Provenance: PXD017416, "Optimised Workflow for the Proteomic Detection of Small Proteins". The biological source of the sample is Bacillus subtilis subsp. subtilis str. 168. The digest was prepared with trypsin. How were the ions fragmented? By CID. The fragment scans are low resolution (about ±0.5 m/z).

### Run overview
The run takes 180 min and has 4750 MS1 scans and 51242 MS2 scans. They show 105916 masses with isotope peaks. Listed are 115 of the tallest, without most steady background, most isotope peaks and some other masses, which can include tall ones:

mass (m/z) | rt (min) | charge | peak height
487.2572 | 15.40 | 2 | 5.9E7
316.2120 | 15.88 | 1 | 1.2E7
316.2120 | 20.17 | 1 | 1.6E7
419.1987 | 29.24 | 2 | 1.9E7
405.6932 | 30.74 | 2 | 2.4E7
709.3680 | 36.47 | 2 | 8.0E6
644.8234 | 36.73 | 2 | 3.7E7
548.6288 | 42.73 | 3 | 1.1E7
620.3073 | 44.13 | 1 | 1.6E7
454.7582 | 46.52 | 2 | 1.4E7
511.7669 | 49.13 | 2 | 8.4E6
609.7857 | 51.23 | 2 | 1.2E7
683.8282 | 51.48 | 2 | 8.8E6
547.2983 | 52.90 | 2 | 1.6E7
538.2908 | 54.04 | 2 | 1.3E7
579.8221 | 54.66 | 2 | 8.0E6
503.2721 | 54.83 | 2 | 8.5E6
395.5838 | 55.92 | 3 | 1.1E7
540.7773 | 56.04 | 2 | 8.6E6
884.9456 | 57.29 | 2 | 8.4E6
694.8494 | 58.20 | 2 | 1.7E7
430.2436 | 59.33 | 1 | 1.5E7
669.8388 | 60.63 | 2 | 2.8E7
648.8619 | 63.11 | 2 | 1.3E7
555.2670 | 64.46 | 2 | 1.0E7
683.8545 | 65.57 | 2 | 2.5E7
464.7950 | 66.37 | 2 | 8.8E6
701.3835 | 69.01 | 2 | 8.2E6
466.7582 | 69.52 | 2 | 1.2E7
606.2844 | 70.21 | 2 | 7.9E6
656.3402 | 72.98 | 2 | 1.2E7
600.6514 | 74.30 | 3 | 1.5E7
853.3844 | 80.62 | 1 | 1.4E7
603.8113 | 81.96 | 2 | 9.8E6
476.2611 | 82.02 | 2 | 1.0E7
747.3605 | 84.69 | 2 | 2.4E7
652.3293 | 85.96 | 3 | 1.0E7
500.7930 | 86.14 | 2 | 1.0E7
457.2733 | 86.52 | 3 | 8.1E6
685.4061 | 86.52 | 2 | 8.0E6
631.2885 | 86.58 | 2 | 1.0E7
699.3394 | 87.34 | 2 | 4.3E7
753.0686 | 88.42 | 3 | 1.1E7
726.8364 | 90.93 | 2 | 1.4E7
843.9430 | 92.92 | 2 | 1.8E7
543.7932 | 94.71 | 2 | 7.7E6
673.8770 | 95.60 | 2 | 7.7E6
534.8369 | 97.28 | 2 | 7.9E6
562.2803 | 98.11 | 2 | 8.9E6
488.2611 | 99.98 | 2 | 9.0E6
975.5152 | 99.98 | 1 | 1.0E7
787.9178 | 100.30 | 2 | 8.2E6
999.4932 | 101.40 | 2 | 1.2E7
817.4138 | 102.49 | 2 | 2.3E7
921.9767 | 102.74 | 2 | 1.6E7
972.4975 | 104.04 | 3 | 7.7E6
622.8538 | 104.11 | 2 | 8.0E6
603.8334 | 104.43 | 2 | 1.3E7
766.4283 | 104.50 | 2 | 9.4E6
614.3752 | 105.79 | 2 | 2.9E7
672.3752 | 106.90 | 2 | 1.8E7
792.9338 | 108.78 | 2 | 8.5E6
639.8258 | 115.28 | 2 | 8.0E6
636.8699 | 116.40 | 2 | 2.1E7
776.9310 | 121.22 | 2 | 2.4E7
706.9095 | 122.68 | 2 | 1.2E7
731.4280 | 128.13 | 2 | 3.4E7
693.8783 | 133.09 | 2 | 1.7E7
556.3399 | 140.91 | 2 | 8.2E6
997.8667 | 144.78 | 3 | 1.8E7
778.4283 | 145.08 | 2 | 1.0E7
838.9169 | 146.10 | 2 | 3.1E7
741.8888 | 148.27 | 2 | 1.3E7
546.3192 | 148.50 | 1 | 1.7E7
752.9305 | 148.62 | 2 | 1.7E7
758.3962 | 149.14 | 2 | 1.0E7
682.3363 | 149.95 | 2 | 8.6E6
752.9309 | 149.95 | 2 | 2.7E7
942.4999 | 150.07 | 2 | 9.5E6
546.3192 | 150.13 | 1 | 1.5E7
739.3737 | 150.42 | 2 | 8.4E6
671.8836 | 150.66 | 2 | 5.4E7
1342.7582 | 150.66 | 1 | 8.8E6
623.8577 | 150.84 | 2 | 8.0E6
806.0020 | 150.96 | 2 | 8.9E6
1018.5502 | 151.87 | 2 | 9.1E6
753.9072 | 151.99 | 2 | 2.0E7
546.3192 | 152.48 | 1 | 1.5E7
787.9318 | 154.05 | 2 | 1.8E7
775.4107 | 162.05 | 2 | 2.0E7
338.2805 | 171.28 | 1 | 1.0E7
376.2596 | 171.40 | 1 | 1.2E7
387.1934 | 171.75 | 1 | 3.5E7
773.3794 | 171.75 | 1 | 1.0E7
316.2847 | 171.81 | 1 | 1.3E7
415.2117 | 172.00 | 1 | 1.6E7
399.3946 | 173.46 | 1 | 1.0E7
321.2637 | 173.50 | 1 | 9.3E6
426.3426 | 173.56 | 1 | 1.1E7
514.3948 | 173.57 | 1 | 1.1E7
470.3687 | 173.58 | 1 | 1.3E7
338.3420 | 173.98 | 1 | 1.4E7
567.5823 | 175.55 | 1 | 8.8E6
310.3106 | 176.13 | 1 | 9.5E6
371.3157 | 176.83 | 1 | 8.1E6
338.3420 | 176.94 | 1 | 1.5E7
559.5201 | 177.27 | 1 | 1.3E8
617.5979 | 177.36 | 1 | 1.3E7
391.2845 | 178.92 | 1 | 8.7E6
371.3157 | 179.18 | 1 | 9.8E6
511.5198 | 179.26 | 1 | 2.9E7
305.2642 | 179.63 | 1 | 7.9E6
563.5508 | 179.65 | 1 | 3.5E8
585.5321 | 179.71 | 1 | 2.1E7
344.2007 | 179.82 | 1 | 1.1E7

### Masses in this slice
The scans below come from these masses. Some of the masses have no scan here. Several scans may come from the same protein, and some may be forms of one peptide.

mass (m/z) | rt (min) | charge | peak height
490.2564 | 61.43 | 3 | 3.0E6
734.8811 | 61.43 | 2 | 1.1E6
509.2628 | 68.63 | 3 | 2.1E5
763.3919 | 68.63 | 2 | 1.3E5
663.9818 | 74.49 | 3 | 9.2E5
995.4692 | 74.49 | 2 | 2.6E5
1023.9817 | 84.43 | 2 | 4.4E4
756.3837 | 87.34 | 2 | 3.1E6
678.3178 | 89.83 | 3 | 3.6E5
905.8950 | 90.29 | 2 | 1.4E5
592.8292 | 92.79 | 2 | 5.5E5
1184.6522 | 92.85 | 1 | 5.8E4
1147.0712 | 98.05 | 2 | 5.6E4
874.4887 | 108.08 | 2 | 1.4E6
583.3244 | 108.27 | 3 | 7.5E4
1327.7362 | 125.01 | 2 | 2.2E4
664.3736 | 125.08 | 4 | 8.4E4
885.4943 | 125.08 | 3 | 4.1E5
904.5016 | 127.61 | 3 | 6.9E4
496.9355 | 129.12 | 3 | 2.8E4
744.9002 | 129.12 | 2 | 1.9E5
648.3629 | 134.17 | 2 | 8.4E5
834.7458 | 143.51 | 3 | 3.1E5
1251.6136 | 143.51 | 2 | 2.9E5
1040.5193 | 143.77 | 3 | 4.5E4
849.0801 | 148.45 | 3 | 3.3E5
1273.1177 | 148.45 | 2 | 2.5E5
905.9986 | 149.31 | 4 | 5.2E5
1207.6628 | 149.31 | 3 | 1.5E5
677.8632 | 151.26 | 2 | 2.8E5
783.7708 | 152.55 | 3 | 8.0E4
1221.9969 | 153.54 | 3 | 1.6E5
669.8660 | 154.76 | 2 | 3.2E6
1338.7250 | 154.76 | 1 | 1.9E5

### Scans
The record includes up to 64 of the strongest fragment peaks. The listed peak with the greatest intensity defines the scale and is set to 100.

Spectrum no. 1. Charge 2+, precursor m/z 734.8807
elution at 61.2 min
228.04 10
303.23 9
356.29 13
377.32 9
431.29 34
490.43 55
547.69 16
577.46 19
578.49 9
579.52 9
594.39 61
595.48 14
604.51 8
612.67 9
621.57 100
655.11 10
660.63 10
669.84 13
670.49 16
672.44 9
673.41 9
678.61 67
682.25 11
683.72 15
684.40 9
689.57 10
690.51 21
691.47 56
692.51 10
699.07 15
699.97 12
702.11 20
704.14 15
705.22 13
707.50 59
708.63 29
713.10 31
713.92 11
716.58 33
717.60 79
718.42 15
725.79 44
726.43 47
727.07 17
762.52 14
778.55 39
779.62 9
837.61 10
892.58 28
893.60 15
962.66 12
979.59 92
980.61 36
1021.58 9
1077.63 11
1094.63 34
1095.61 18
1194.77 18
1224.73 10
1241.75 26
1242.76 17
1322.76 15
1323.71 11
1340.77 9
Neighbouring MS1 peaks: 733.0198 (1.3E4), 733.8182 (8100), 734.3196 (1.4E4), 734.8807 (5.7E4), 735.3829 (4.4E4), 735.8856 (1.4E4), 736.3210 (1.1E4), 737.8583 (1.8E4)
Peaks accounted for: 431.29: y3, 594.39: y4, 707.50: y5, 778.55: y6, 892.58: y7, 979.59: y8, 1094.63: y9, 1241.75: y10, 621.57: y10^2+, 678.61: y11^2+, 691.47: b6, 762.52: b7, 1194.77: b10, 1322.76: b11, 689.57: y5-H2O, 690.51: y5-NH3, 1077.63: y9-NH3, 1224.73: y10-NH3, 1021.58: b9-NH3, 490.43: y8^2+ or b4, 577.46: b5 or y4-NH3, 725.79: prec-H2O^2+, 595.48: y4 iso1, 692.51: b6 iso1, 708.63: y5 iso1, 779.62: y6 iso1, 893.60: y7 iso1, 980.61: y8 iso1, 1095.61: y9 iso1, 1242.76: y10 iso1, 1323.71: b11 iso1
Sequence: LNFDSNALYRQK
P(correct): 99%

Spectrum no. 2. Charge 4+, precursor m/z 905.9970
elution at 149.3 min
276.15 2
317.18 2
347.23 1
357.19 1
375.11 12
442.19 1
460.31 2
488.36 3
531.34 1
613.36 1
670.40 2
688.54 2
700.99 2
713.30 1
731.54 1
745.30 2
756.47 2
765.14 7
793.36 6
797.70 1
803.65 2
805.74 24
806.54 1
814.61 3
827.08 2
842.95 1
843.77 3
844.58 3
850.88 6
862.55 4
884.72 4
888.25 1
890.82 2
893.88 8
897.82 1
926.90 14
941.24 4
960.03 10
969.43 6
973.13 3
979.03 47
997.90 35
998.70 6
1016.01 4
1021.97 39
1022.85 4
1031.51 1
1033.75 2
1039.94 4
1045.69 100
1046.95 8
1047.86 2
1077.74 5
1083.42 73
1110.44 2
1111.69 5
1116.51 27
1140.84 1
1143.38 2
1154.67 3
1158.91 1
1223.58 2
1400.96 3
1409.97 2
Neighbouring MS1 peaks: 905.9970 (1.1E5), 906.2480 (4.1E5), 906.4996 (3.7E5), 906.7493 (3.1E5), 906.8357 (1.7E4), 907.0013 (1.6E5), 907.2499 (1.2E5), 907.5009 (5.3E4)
Peaks accounted for: 317.18: y3, 1045.69: y10, 805.74: y15^2+, 969.43: y18^2+, 997.90: y19^2+, 793.36: y22^3+, 893.88: y25^3+, 926.90: y26^3+, 979.03: y28^3+, 1021.97: y29^3+, 1083.42: y31^3+, 1154.67: y33^3+, 375.11: b3, 488.36: b4, 688.54: b6, 765.14: b14^2+, 814.61: b15^2+, 1409.97: b26^2+, 670.40: b6-H2O, 960.03: y18-H2O^2+ or y27^3+, 1046.95: y20^2+ or b20-NH3^2+
Sequence: C(+57.02)DVIAEGVVEATRQVGLTLPLVVRLEGTNVDLGK
P(correct): 99%

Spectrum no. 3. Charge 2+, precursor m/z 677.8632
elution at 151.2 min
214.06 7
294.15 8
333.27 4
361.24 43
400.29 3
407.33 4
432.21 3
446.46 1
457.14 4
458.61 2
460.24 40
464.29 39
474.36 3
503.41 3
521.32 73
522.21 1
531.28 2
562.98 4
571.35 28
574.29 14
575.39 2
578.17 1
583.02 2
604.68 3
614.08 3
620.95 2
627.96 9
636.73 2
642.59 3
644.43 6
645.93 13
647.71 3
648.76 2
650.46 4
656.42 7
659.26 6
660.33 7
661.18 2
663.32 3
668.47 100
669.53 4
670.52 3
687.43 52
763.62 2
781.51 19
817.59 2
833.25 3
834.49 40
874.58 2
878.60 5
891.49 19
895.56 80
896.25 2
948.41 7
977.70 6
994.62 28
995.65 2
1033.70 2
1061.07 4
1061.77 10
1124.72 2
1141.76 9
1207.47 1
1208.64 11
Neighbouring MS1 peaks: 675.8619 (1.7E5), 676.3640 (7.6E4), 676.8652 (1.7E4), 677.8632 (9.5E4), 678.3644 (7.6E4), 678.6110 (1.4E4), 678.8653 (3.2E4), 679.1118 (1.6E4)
Peaks accounted for: 294.15: y2, 407.33: y3, 464.29: y4, 521.32: y5, 668.47: y6, 781.51: y7, 895.56: y8, 994.62: y9, 1141.76: y10, 571.35: y10^2+, 627.96: y11^2+, 214.06: b2, 361.24: b3, 460.24: b4, 574.29: b5, 687.43: b6, 834.49: b7, 891.49: b8, 948.41: b9, 1061.77: b10, 1208.64: b11, 650.46: y6-H2O, 1124.72: y10-NH3, 817.59: b7-NH3, 874.58: b8-NH3, 333.27: a3, 432.21: a4, 522.21: y5 iso1, 575.39: b5 iso1, 669.53: y6 iso1, 995.65: y9 iso1
Sequence: (+43.01)-GIFVNIFGGIM(+15.99)K
P(correct): 90%

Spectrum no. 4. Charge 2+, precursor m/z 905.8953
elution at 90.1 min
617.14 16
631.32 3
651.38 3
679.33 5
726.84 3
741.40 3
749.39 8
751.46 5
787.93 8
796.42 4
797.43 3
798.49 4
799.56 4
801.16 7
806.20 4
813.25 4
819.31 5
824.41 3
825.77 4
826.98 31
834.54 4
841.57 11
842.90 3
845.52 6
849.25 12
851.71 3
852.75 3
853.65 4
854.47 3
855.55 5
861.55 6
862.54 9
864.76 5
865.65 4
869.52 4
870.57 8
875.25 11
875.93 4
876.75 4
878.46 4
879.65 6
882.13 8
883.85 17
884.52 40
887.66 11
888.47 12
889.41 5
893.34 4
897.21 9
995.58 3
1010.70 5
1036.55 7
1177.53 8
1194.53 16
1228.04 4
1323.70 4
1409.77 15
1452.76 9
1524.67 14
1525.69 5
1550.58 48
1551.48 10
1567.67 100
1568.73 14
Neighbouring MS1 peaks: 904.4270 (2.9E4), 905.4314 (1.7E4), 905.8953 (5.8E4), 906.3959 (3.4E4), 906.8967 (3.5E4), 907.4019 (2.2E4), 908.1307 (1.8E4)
Peaks accounted for: 617.14: y5, 845.52: y7, 826.98: y13^2+, 1194.53: b9, 1323.70: b10, 1452.76: b11, 1567.67: b12, 834.54: b6-NH3, 1177.53: b9-NH3, 1550.58: b12-NH3, 897.21: prec-H2O^2+, 1551.48: b12-NH3 iso1, 1568.73: b12 iso1
Sequence: (+43.01)-DIMEYRDLDEEDPK
P(correct): 80%
Other contenders: another sequence or form [20%]

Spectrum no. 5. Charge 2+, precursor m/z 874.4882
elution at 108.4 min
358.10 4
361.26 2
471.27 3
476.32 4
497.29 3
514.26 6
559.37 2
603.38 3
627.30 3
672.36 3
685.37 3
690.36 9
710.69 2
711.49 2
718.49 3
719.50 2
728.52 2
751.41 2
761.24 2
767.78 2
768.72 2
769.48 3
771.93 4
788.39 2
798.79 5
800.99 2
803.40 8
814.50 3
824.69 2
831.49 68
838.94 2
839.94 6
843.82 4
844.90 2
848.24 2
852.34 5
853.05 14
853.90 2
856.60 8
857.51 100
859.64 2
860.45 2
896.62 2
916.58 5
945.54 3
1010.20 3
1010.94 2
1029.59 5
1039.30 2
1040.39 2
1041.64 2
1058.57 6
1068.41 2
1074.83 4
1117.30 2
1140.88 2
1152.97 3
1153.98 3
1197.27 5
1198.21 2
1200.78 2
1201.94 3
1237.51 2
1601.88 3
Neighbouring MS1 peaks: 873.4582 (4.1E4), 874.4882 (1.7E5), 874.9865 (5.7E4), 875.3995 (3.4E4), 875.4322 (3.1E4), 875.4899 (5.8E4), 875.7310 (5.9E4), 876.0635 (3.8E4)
Peaks accounted for: 603.38: y5, 690.36: y6, 803.40: y7, 916.58: y8, 1029.59: y9, 945.54: b8, 1058.57: b9, 1601.88: b14, 471.27: y4-NH3, 672.36: y6-H2O, 814.50: b7-H2O, 1041.64: b9-NH3
Sequence: VTEAFK(+43.01)IILSDQNVK
P(correct): 30%
Other contenders: (+43.01)-VTEAFKIILSDQNVK [5%]; another sequence or form [65%]
The fragments leave the site open.

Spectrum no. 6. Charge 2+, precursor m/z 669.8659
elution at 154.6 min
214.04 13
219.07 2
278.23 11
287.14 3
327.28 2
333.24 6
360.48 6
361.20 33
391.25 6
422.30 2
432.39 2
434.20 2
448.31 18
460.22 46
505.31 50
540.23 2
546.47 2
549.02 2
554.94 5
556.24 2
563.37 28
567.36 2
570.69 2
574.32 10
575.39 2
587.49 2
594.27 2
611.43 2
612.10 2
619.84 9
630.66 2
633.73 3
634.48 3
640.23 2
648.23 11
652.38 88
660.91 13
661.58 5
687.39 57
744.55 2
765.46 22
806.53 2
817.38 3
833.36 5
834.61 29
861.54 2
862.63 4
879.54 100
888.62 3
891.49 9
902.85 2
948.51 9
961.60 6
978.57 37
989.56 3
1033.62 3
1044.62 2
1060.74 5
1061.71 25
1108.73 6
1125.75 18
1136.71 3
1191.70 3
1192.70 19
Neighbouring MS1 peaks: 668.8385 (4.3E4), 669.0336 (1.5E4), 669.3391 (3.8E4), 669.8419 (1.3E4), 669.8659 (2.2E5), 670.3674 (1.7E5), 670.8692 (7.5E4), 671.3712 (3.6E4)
Relative to scan 3, the neutral mass is about 15.99 Da lighter. The peaks in common include scan 3's b3, b4, b5, b6, b7, b8, b9 and b10. Shifted by that mass: that scan's b11 to 1192.70, y2 to 278.23, y3 to 391.25, y4 to 448.31, y5 to 505.31.
Peaks accounted for: 278.23: y2, 391.25: y3, 448.31: y4, 505.31: y5, 652.38: y6, 765.46: y7, 879.54: y8, 978.57: y9, 1125.75: y10, 563.37: y10^2+, 619.84: y11^2+, 214.04: b2, 361.20: b3, 460.22: b4, 574.32: b5, 687.39: b6, 834.61: b7, 891.49: b8, 948.51: b9, 1061.71: b10, 1192.70: b11, 861.54: y8-H2O, 961.60: y9-NH3, 817.38: b7-NH3, 1044.62: b10-NH3, 333.24: a3, 432.39: a4, 546.47: a5, 1033.62: a10, 660.91: prec-H2O^2+, 575.39: b5 iso1
Sequence: (+43.01)-GIFVNIFGGIMK
P(correct): 90%

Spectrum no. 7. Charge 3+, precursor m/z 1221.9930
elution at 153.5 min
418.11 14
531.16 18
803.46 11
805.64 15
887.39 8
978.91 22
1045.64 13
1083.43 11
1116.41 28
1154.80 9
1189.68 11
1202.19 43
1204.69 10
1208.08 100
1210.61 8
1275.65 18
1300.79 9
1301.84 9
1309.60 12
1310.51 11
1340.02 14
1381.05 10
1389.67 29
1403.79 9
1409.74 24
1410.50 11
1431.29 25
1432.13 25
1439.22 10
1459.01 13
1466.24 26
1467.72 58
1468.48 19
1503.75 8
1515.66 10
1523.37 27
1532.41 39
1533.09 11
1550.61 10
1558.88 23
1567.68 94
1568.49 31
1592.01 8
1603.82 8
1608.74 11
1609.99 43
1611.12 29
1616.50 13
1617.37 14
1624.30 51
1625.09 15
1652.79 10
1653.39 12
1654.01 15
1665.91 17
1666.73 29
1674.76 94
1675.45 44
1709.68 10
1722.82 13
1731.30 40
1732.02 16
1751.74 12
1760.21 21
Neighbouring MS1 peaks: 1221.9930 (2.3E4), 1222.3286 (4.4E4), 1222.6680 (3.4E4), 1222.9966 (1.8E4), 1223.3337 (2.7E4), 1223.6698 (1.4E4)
Relative to scan 2, the neutral mass is about 43.00 Da heavier. The peaks in common include scan 2's y10, y15^2+ and y28^3+. Shifted by that mass, divided by the ion's charge: scan 2's b3 to 418.11, b26^2+ to 1431.29.
Peaks accounted for: 803.46: y8, 1045.64: y10, 1300.79: y12, 1609.99: y15, 805.64: y15^2+, 1722.82: y16, 1189.68: y22^2+, 1275.65: y24^2+, 1340.02: y25^2+, 1389.67: y26^2+, 1439.22: y27^2+, 1467.72: y28^2+, 978.91: y28^3+, 1624.30: y31^2+, 418.11: b3, 887.39: b8, 1431.29: b26^2+, 1674.76: b31^2+, 1652.79: b15-H2O, 531.16: b4 or y5, 1567.68: y30^2+ or b29^2+, 1731.30: y33^2+ or b32^2+, 1611.12: y15 iso1
Sequence: (+43.01)-C(+57.02)DVIAEGVVEATRQVGLTLPLVVRLEGTNVDLGK
P(correct): 65%
Other contenders: another sequence or form [35%]

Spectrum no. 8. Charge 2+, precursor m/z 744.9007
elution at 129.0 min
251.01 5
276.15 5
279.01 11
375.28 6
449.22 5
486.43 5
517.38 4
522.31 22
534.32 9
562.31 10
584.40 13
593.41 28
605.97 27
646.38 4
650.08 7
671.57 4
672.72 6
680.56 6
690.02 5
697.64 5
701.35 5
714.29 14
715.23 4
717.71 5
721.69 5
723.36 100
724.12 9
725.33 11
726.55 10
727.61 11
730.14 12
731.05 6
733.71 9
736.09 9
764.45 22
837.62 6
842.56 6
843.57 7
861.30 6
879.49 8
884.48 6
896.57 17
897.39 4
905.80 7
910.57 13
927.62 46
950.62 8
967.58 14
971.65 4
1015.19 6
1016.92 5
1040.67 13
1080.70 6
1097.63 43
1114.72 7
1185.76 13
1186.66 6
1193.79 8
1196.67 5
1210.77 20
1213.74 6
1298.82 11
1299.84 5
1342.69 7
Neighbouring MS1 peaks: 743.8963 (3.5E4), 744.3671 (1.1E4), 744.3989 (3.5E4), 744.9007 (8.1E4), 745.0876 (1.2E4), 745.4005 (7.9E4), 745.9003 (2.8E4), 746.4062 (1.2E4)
Peaks accounted for: 276.15: y2, 375.28: y3, 522.31: y4, 593.41: y5, 764.45: y6, 927.62: y7, 1040.67: y8, 1097.63: y9, 1210.77: y10, 605.97: y10^2+, 671.57: y11^2+, 449.22: b4, 562.31: b5, 725.33: b6, 896.57: b7, 967.58: b8, 1114.72: b9, 1213.74: b10, 1342.69: b11, 910.57: y7-NH3, 1080.70: y9-NH3, 1193.79: y10-NH3, 879.49: b7-NH3, 950.62: b8-NH3, 1196.67: b10-NH3, 534.32: a5, 736.09: prec-H2O^2+, 897.39: b7 iso1
Sequence: FMLGLYK(+43.01)AFVEK
P(correct): 90%

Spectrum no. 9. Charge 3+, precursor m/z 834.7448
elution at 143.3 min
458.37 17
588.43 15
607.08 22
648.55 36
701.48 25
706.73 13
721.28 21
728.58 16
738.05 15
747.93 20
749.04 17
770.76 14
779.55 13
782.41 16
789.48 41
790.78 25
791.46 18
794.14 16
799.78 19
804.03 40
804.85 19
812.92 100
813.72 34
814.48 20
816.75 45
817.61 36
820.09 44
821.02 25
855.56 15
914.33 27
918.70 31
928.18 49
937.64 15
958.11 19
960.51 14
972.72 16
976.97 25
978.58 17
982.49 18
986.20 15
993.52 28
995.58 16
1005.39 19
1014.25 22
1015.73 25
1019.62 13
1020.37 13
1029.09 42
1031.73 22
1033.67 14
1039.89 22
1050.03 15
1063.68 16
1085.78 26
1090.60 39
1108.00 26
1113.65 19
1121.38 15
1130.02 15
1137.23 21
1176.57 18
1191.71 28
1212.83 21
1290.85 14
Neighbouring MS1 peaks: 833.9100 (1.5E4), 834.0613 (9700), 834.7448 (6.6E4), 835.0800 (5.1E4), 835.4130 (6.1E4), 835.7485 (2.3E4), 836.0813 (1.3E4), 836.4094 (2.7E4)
Peaks accounted for: 648.55: y6, 918.70: y9, 1033.67: y10, 1090.60: y11, 1191.71: y12, 1290.85: y13, 914.33: y18^2+, 978.58: y19^2+, 1014.25: y20^2+, 789.48: b7, 1113.65: b10, 1212.83: b11, 928.18: b18^2+, 993.52: b19^2+, 1029.09: b20^2+, 1085.78: b21^2+
Sequence: DC(+57.02)SIAEINPLVVTGDGNVMALDAK
P(correct): 90%

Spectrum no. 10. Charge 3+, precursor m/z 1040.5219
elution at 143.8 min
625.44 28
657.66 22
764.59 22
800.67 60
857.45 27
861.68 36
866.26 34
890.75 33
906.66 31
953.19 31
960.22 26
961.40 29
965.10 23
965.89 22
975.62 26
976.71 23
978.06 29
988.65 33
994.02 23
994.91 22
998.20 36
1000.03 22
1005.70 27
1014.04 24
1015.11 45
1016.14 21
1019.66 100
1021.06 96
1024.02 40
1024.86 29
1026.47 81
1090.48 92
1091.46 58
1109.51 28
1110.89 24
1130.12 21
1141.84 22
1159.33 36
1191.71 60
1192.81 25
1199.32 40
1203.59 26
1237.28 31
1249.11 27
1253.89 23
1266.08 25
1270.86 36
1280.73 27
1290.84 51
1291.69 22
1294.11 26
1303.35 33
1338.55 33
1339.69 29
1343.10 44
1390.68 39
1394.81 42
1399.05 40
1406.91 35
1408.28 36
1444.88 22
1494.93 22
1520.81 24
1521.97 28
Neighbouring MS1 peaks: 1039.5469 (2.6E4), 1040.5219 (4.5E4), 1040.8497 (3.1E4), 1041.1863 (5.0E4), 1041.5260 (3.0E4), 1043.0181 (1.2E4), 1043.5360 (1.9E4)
Peaks accounted for: 861.68: y8, 1090.48: y11, 1191.71: y12, 1290.84: y13, 800.67: y16^2+, 1014.04: y20^2+, 1406.91: b12, 1520.81: b13, 866.26: b15^2+, 965.10: b17^2+, 1130.12: b21^2+, 1091.46: y11 iso1, 1192.81: y12 iso1, 1291.69: y13 iso1
Sequence: (+43.01)-AFVEKDC(+57.02)SIAEINPLVVTGDGNVMALDAK
P(correct): 25%
Other contenders: another sequence or form [75%]

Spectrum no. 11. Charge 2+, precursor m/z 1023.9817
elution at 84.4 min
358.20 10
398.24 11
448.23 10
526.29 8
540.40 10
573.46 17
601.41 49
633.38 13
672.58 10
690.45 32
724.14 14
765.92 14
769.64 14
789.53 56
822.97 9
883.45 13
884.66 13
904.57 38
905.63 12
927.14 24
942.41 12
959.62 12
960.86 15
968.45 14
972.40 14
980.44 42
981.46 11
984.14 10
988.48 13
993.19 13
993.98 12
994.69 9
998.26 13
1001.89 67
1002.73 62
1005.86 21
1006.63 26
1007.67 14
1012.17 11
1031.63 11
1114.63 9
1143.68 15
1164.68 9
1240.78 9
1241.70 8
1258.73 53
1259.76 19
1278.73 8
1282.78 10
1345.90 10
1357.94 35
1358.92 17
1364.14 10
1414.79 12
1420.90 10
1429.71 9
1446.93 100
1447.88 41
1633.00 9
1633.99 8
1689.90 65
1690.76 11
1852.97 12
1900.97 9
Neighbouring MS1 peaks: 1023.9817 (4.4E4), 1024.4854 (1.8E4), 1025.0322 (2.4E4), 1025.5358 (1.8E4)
Peaks accounted for: 633.38: y7, 690.45: y8, 789.53: y9, 904.57: y10, 1164.68: y12, 1278.73: y13, 1446.93: y15, 724.14: y15^2+, 1633.00: y17, 1689.90: y18, 1852.97: y19, 927.14: y19^2+, 358.20: b2, 601.41: b5, 883.45: b8, 1143.68: b10, 1258.73: b11, 1357.94: b12, 1414.79: b13, 1900.97: b19, 672.58: y8-H2O, 1240.78: b11-H2O, 573.46: a5, 905.63: y10 iso1, 1259.76: b11 iso1, 1358.92: b12 iso1, 1447.88: y15 iso1, 1633.99: y17 iso1, 1690.76: y18 iso1
Sequence: (+57.02)-HYGGEPANFLDVGGGATAEK
P(correct): 80%
Other contenders: H(+57.02)YGGEPANFLDVGGGATAEK [10%]
The fragments leave the site open.

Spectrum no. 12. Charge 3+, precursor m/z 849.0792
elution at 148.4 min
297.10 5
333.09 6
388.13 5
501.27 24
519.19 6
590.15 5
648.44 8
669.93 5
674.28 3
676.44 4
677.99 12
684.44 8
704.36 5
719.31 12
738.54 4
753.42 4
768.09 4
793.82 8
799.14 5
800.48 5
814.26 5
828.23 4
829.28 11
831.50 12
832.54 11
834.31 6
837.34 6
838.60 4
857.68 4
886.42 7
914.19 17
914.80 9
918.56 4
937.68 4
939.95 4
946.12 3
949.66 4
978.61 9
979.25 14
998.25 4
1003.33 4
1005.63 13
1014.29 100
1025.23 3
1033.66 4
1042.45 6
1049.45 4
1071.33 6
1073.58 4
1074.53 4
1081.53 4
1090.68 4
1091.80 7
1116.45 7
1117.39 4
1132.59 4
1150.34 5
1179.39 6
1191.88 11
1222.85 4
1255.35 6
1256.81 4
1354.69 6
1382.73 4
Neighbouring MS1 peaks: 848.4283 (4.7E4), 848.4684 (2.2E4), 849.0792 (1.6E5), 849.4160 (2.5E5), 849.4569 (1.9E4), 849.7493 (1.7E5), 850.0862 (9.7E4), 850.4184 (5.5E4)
Against scan 9, this peptide measures about 43.00 Da heavier. Shared peaks include that scan's y6, y9, y10, y11, y18^2+, y19^2+ and y20^2+. Moved by the same mass, divided by the ion's charge: scan 9's b18^2+ to 949.66.
Peaks accounted for: 333.09: y3, 648.44: y6, 918.56: y9, 1033.66: y10, 1090.68: y11, 800.48: y16^2+, 857.68: y17^2+, 914.19: y18^2+, 978.61: y19^2+, 1014.29: y20^2+, 519.19: b4, 590.15: b5, 719.31: b6, 1354.69: b12, 677.99: b12^2+, 949.66: b18^2+, 1073.58: y11-NH3, 388.13: b3-H2O, 501.27: b4-H2O
Sequence: (+43.01)-DC(+57.02)SIAEINPLVVTGDGNVMALDAK
P(correct): 90%

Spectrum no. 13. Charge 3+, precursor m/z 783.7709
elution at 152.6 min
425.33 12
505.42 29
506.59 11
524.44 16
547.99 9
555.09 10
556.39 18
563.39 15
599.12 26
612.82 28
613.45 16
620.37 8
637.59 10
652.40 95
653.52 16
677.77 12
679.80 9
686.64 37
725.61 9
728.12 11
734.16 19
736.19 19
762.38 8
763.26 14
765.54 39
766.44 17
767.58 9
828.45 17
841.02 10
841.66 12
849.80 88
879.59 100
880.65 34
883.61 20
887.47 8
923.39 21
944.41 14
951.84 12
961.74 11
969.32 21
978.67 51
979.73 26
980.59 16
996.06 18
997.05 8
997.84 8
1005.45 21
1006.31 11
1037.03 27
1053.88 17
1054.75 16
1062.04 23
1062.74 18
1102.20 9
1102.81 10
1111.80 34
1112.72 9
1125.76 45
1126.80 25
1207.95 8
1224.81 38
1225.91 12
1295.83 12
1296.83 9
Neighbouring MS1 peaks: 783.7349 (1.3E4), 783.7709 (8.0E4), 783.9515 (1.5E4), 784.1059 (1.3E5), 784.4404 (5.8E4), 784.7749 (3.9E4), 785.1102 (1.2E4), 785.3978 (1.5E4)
Relative to scan 6, the neutral mass is about 1010.57 Da heavier. Recurring here: scan 6's y5, y6, y7, y8, y9, y10 and y10^2+. Moved by the same mass: that scan's b2 to 1224.81 (b11 here).
Peaks accounted for: 505.42: y5, 652.40: y6, 765.54: y7, 879.59: y8, 978.67: y9, 1125.76: y10, 563.39: y10^2+, 1295.83: y12, 734.16: y13^2+, 883.61: b8, 1111.80: b10, 556.39: b10^2+, 1224.81: b11, 686.64: b12^2+, 736.19: b13^2+, 849.80: b15^2+, 923.39: b16^2+, 951.84: b17^2+, 1037.03: b19^2+, 1102.20: b20^2+, 524.44: b5-H2O, 1207.95: b11-NH3, 506.59: y5 iso1, 653.52: y6 iso1, 766.44: y7 iso1, 880.65: y8 iso1, 979.73: y9 iso1, 1112.72: b10 iso1, 1126.80: y10 iso1, 1225.91: b11 iso1, 1296.83: y12 iso1
Sequence: IILSDQNVK(+43.01)GIFVNIFGGIMK
P(correct): 90%

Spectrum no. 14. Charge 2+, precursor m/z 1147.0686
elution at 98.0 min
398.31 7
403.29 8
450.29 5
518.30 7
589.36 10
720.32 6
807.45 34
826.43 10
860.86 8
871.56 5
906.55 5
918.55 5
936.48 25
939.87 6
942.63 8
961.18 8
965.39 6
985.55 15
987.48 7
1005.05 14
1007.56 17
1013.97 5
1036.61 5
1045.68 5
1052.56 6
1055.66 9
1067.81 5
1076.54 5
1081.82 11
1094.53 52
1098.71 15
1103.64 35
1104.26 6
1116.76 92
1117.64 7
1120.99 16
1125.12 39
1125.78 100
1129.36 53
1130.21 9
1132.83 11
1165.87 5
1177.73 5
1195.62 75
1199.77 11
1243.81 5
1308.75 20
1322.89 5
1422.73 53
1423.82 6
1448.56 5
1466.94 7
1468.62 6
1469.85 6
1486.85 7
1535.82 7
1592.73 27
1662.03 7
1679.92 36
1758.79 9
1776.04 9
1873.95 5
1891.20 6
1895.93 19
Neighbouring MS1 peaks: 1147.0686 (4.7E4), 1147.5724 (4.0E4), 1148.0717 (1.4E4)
Peaks accounted for: 403.29: y4, 518.30: y5, 589.36: y6, 720.32: y7, 807.45: y8, 936.48: y9, 1007.56: y10, 1094.53: y11, 1195.62: y12, 1308.75: y13, 1422.73: y14, 1535.82: y15, 1592.73: y16, 1679.92: y17, 1895.93: y19, 1005.05: y20^2+, 398.31: b3, 871.56: b8, 985.55: b9, 1098.71: b10, 1199.77: b11, 1486.85: b14, 1776.04: b17, 918.55: y9-H2O, 1076.54: y11-H2O, 1177.73: y12-H2O, 1052.56: y21-H2O^2+, 1758.79: b17-NH3, 1873.95: b18-NH3, 1423.82: y14 iso1
Sequence: (+43.01)-KILSESGLNITSAESMADGAQK
P(correct): 75%
Other contenders: K(+43.01)ILSESGLNITSAESMADGAQK [10%]
The fragments leave the site open.

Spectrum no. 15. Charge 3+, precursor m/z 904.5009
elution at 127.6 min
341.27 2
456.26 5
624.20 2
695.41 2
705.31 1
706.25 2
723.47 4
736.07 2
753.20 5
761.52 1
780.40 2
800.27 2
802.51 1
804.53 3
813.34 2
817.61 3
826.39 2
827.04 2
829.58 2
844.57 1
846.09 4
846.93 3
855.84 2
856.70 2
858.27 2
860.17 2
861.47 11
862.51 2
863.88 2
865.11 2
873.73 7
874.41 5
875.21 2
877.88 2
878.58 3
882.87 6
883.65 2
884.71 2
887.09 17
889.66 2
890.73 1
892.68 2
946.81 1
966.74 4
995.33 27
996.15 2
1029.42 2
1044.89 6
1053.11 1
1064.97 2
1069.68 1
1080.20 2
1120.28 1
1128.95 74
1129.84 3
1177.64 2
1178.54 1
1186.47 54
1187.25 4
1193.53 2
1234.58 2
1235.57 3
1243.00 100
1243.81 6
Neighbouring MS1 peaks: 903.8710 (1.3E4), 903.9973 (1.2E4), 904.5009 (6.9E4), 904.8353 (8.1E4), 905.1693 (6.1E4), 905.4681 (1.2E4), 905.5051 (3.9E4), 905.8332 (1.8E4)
Peaks accounted for: 873.73: y8, 736.07: y13^2+, 817.61: y14^2+, 846.09: y15^2+, 966.74: y17^2+, 995.33: y18^2+, 1044.89: y19^2+, 1080.20: y20^2+, 1128.95: y21^2+, 1186.47: y22^2+, 1243.00: y23^2+, 456.26: b4, 723.47: b7
Sequence: (+57.02)-AVIDPAVGLQGYQAREIAFAINIPK
P(correct): 70%
Other contenders: another sequence or form [30%]

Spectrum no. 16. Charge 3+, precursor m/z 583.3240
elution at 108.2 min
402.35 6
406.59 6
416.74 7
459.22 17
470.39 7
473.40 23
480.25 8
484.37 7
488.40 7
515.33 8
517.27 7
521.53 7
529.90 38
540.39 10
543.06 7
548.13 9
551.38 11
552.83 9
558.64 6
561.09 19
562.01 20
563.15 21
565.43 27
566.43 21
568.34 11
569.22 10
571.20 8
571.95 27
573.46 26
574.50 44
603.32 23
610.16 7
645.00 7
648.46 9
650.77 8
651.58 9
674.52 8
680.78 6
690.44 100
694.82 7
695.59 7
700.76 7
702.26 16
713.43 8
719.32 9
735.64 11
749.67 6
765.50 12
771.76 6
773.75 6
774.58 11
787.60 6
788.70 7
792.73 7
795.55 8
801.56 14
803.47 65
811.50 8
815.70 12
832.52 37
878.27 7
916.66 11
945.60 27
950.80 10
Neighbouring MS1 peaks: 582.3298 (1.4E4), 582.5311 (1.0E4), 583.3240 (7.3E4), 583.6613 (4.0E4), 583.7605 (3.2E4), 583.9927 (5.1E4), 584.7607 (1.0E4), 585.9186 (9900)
Peaks accounted for: 488.40: y4, 603.32: y5, 690.44: y6, 803.47: y7, 402.35: y7^2+, 916.66: y8, 515.33: y9^2+, 674.52: y11^2+, 774.58: y13^2+, 832.52: b7, 416.74: b7^2+, 945.60: b8, 473.40: b8^2+, 529.90: b9^2+, 573.46: b10^2+, 801.56: b14^2+, 470.39: y4-H2O
Sequence: VTEAFK(+43.01)IILSDQNVK
P(correct): 90%

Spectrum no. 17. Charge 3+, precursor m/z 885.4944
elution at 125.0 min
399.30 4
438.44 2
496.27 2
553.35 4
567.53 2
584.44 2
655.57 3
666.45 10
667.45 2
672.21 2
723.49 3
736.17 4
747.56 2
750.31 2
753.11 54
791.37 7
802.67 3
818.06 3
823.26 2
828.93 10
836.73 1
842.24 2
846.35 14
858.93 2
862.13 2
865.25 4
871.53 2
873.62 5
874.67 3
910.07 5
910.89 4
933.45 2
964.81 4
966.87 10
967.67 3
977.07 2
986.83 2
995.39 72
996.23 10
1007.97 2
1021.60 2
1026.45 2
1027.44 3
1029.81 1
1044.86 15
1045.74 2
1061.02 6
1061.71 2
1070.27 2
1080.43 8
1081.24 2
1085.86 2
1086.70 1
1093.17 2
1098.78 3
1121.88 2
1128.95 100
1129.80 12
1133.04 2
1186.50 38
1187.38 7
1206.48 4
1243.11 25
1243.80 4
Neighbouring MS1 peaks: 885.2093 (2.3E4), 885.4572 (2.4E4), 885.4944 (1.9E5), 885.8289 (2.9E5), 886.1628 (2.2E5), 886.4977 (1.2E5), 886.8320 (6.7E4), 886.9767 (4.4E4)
Peaks accounted for: 655.57: y6, 802.67: y7, 873.62: y8, 672.21: y12^2+, 736.17: y13^2+, 846.35: y15^2+, 910.07: y16^2+, 966.87: y17^2+, 995.39: y18^2+, 1044.86: y19^2+, 1080.43: y20^2+, 1128.95: y21^2+, 753.11: y21^3+, 1186.50: y22^2+, 1243.11: y23^2+, 828.93: y23^3+, 399.30: b4, 496.27: b5, 666.45: b7, 723.49: b8, 964.81: b10, 1206.48: b23^2+, 1098.78: y10-NH3, 667.45: b7 iso1, 874.67: y8 iso1
Sequence: AVIDPAVGLQGYQAREIAFAINIPK
P(correct): 99%

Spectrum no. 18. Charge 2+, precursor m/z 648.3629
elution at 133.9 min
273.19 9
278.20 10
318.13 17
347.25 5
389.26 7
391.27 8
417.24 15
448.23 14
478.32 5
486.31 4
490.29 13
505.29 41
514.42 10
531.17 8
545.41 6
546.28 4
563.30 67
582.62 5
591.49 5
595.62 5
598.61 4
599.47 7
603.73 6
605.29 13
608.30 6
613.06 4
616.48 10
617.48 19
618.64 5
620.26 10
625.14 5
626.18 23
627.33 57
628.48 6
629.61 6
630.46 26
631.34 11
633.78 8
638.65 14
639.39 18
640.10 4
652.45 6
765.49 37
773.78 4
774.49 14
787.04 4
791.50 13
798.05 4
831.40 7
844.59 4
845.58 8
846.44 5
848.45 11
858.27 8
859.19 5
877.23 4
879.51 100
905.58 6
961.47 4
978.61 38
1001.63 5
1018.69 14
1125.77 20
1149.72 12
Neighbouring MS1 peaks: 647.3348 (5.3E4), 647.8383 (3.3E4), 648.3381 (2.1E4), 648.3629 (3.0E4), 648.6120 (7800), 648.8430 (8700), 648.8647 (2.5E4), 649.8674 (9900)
Compared with scan 6, this peptide measures about 43.01 Da lighter. Shared peaks include that scan's y5, y6, y7, y8, y9, y10, y10^2+ and y11^2+. Moved by the same mass: scan 6's b3 to 318.13, b4 to 417.24, b5 to 531.17, b7 to 791.50, b8 to 848.45.
Peaks accounted for: 278.20: y2, 391.27: y3, 448.23: y4, 505.29: y5, 652.45: y6, 765.49: y7, 879.51: y8, 978.61: y9, 1125.77: y10, 563.30: y10^2+, 620.26: y11^2+, 318.13: b3, 417.24: b4, 531.17: b5, 791.50: b7, 848.45: b8, 905.58: b9, 1018.69: b10, 1149.72: b11, 961.47: y9-NH3, 514.42: b5-NH3, 627.33: b6-NH3, 774.49: b7-NH3, 831.40: b8-NH3, 1001.63: b10-NH3, 389.26: a4, 639.39: prec-H2O^2+, 628.48: b6-NH3 iso1
Sequence: GIFVNIFGGIMK
P(correct): 99%

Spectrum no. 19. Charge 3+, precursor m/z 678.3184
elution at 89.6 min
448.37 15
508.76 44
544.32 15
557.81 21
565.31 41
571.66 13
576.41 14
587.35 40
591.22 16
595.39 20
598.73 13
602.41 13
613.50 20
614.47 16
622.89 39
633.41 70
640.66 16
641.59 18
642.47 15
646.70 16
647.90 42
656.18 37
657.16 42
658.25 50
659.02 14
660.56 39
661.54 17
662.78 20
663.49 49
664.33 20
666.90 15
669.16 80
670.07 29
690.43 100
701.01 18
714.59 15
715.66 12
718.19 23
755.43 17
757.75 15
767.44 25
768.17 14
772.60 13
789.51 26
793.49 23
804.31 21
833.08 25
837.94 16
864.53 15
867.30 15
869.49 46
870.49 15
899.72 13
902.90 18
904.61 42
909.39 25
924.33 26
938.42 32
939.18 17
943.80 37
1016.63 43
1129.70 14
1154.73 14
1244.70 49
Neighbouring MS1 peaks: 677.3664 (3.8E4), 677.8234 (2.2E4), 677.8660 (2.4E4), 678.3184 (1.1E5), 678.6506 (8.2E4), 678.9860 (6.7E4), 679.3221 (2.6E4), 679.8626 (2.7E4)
Peaks accounted for: -
Sequence: not identified

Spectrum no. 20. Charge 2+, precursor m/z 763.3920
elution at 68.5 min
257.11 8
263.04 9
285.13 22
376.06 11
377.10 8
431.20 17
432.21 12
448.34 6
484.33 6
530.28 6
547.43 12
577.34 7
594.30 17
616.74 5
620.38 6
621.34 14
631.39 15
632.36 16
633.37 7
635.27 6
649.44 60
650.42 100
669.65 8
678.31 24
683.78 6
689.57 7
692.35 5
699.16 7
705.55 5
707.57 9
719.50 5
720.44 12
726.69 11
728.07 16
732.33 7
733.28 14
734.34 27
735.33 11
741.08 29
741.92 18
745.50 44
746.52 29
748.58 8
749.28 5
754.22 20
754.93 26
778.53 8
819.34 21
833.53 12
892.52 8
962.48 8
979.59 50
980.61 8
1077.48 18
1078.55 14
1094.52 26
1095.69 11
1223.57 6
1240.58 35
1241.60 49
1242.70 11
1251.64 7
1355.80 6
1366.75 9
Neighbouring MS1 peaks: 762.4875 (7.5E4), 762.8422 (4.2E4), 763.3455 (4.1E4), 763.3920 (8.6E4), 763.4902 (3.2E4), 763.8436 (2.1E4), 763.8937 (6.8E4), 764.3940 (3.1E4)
Against scan 1, the neutral mass is about 57.02 Da heavier. Recurring here: that scan's y4, y6, y7, y8, y9, y10, y10^2+ and y11^2+. Moved by the same mass: that scan's b7 to 819.34, b10 to 1251.64.
Peaks accounted for: 431.20: y3, 594.30: y4, 778.53: y6, 892.52: y7, 979.59: y8, 1094.52: y9, 1241.60: y10, 621.34: y10^2+, 678.31: y11^2+, 285.13: b2, 432.21: b3, 819.34: b7, 1251.64: b10, 577.34: y4-NH3, 962.48: y8-NH3, 530.28: b4-NH3, 1077.48: b9-H2O or y9-NH3, 754.22: prec-H2O^2+, 980.61: y8 iso1, 1095.69: y9 iso1, 1242.70: y10 iso1
Sequence: (+57.02)-LNFDSNALYRQK
P(correct): 85%
Other contenders: another sequence or form [15%]

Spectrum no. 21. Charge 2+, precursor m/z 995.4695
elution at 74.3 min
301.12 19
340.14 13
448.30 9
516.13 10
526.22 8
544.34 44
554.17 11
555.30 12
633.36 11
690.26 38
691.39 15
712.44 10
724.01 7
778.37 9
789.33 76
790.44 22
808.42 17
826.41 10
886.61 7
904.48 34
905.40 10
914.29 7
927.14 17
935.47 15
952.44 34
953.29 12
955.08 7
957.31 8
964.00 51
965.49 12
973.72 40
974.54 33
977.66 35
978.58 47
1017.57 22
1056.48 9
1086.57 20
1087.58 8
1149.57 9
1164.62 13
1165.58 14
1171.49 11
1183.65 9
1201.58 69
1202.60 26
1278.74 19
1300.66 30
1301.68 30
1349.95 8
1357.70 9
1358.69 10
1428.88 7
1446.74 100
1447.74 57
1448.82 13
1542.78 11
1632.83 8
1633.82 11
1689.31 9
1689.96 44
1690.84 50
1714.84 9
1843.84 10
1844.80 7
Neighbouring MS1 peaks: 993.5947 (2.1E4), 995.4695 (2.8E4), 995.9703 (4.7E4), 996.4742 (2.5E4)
Peaks accounted for: 448.30: y4, 633.36: y7, 690.26: y8, 789.33: y9, 904.48: y10, 1017.57: y11, 1164.62: y12, 1278.74: y13, 1349.95: y14, 1446.74: y15, 724.01: y15^2+, 1632.83: y17, 1689.96: y18, 927.14: y19^2+, 301.12: b2, 544.34: b5, 712.44: b7, 826.41: b8, 973.72: b9, 1086.57: b10, 1201.58: b11, 1300.66: b12, 1357.70: b13, 1542.78: b16, 1714.84: b18, 1843.84: b19, 886.61: y10-H2O, 1428.88: y15-H2O, 340.14: b3-H2O, 526.22: b5-H2O, 808.42: b8-H2O, 1183.65: b11-H2O, 516.13: a5, 691.39: y8 iso1, 790.44: y9 iso1, 905.40: y10 iso1, 1087.58: b10 iso1, 1202.60: b11 iso1, 1301.68: b12 iso1, 1447.74: y15 iso1, 1690.84: y18 iso1, 1844.80: b19 iso1
Sequence: HYGGEPANFLDVGGGATAEK
P(correct): 99%

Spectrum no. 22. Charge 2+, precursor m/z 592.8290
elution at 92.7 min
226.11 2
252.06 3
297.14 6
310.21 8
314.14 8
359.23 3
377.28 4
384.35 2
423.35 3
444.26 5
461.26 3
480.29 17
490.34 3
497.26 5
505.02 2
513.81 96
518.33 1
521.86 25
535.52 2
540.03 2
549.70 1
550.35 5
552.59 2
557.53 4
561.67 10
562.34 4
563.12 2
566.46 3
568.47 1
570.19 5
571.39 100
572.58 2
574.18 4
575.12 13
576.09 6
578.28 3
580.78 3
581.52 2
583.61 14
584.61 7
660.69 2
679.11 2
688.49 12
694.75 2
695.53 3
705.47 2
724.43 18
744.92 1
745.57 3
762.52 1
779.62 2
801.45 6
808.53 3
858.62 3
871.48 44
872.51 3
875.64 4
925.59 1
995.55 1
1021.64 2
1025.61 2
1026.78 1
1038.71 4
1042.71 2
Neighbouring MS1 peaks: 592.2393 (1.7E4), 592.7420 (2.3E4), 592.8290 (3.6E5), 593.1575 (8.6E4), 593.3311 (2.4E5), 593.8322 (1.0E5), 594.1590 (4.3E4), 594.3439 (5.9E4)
Peaks accounted for: 310.21: y2, 423.35: y3, 480.29: y4, 724.43: y6, 871.48: y7, 1042.71: y8, 521.86: y8^2+, 314.14: b3, 461.26: b4, 705.47: b6, 875.64: b8, 1038.71: b9, 1025.61: y8-NH3, 297.14: b3-NH3, 444.26: b4-NH3, 688.49: b6-NH3, 583.61: prec-H2O^2+, 872.51: y7 iso1, 1026.78: y8-NH3 iso1
Sequence: AAK(+43.01)FMLGLYK
P(correct): 90%

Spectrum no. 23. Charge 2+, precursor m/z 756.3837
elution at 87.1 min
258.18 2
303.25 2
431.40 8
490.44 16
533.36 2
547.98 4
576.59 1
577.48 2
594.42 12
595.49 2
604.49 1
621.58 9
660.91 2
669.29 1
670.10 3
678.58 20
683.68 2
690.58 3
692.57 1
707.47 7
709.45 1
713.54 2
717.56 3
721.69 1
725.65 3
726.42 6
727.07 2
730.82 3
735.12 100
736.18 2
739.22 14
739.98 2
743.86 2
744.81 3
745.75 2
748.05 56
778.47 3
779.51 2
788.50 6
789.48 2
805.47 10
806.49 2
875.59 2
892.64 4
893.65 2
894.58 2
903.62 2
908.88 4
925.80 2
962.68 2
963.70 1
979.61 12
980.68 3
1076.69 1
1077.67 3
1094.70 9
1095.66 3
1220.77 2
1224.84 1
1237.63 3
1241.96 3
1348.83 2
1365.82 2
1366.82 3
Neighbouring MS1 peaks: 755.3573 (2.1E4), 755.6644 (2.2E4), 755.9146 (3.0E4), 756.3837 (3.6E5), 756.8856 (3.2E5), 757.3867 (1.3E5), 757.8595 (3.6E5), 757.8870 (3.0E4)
Compared with scan 20, the neutral mass is about 14.02 Da lighter. Recurring here: that scan's y3, y4, y6, y7, y8, y9, y10^2+ and y11^2+. Moved by the same mass: that scan's b7 to 805.47, b10 to 1237.63.
Peaks accounted for: 431.40: y3, 594.42: y4, 707.47: y5, 778.47: y6, 892.64: y7, 979.61: y8, 490.44: y8^2+, 1094.70: y9, 547.98: y9^2+, 621.58: y10^2+, 678.58: y11^2+, 805.47: b7, 1237.63: b10, 1365.82: b11, 690.58: y5-NH3, 875.59: y7-NH3, 962.68: y8-NH3, 1077.67: y9-NH3, 788.50: b7-NH3, 595.49: y4 iso1, 789.48: b7-NH3 iso1, 806.49: b7 iso1, 893.65: y7 iso1, 963.70: y8-NH3 iso1, 980.68: y8 iso1, 1095.66: y9 iso1
Sequence: (+43.01)-LNFDSNALYRQK
P(correct): 90%

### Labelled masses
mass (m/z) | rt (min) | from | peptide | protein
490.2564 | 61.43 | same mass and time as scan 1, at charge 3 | LNFDSNALYRQK | sucC
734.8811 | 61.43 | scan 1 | LNFDSNALYRQK | sucC
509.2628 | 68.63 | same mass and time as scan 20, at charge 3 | (+57.02)-LNFDSNALYRQK | sucC
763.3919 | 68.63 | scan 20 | (+57.02)-LNFDSNALYRQK | sucC
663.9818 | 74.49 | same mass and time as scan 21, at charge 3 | HYGGEPANFLDVGGGATAEK | sucC
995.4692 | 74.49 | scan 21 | HYGGEPANFLDVGGGATAEK | sucC
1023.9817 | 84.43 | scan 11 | (+57.02)-HYGGEPANFLDVGGGATAEK (site uncertain) | sucC
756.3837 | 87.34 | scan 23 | (+43.01)-LNFDSNALYRQK | sucC
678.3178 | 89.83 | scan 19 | not assigned | -
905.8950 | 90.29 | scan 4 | (+43.01)-DIMEYRDLDEEDPK (uncertain) | sucC, if the peptide is right
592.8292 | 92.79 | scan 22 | AAK(+43.01)FMLGLYK | sucC
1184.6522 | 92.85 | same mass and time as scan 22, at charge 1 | AAK(+43.01)FMLGLYK | sucC
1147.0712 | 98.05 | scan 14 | (+43.01)-KILSESGLNITSAESMADGAQK (site uncertain) | sucC
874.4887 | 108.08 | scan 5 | VTEAFK(+43.01)IILSDQNVK (only a guess) | sucC, if the peptide is right
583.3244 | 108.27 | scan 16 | VTEAFK(+43.01)IILSDQNVK | sucC
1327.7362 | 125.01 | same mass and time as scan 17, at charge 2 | AVIDPAVGLQGYQAREIAFAINIPK | sucC
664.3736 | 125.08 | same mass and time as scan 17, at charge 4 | AVIDPAVGLQGYQAREIAFAINIPK | sucC
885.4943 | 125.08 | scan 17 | AVIDPAVGLQGYQAREIAFAINIPK | sucC
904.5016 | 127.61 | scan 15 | (+57.02)-AVIDPAVGLQGYQAREIAFAINIPK (uncertain) | sucC, if the peptide is right
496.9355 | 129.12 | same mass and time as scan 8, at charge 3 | FMLGLYK(+43.01)AFVEK | sucC
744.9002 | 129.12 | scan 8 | FMLGLYK(+43.01)AFVEK | sucC
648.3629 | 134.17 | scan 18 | GIFVNIFGGIMK | sucC
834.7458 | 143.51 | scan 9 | DC(+57.02)SIAEINPLVVTGDGNVMALDAK | sucC
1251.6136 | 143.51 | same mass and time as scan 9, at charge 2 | DC(+57.02)SIAEINPLVVTGDGNVMALDAK | sucC
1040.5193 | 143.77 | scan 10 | (+43.01)-AFVEKDC(+57.02)SIAEINPLVVTGDGNVMALDAK (only a guess) | sucC, if the peptide is right
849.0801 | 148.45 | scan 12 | (+43.01)-DC(+57.02)SIAEINPLVVTGDGNVMALDAK | sucC
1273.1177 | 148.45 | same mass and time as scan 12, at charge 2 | (+43.01)-DC(+57.02)SIAEINPLVVTGDGNVMALDAK | sucC
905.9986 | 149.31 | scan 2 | C(+57.02)DVIAEGVVEATRQVGLTLPLVVRLEGTNVDLGK | sucC
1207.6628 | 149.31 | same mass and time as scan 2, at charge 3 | C(+57.02)DVIAEGVVEATRQVGLTLPLVVRLEGTNVDLGK | sucC
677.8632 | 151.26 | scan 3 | (+43.01)-GIFVNIFGGIM(+15.99)K | sucC
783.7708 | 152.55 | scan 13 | IILSDQNVK(+43.01)GIFVNIFGGIMK | sucC
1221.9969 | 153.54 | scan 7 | (+43.01)-C(+57.02)DVIAEGVVEATRQVGLTLPLVVRLEGTNVDLGK (uncertain) | sucC, if the peptide is right
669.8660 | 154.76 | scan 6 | (+43.01)-GIFVNIFGGIMK | sucC
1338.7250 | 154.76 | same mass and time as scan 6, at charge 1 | (+43.01)-GIFVNIFGGIMK | sucC

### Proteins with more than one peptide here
- Scans 1, 2, 3, 6, 8, 9, 11, 12, 13, 14, 16, 17, 18, 20, 21, 22 and 23: 11 peptides of Succinate--CoA ligase [ADP-forming] subunit beta (sucC, P80886). These scans cover residues 147-171, 177-227 and 278-380 of its 385 residues. Scans 4, 5, 7, 10 and 15 may belong here too.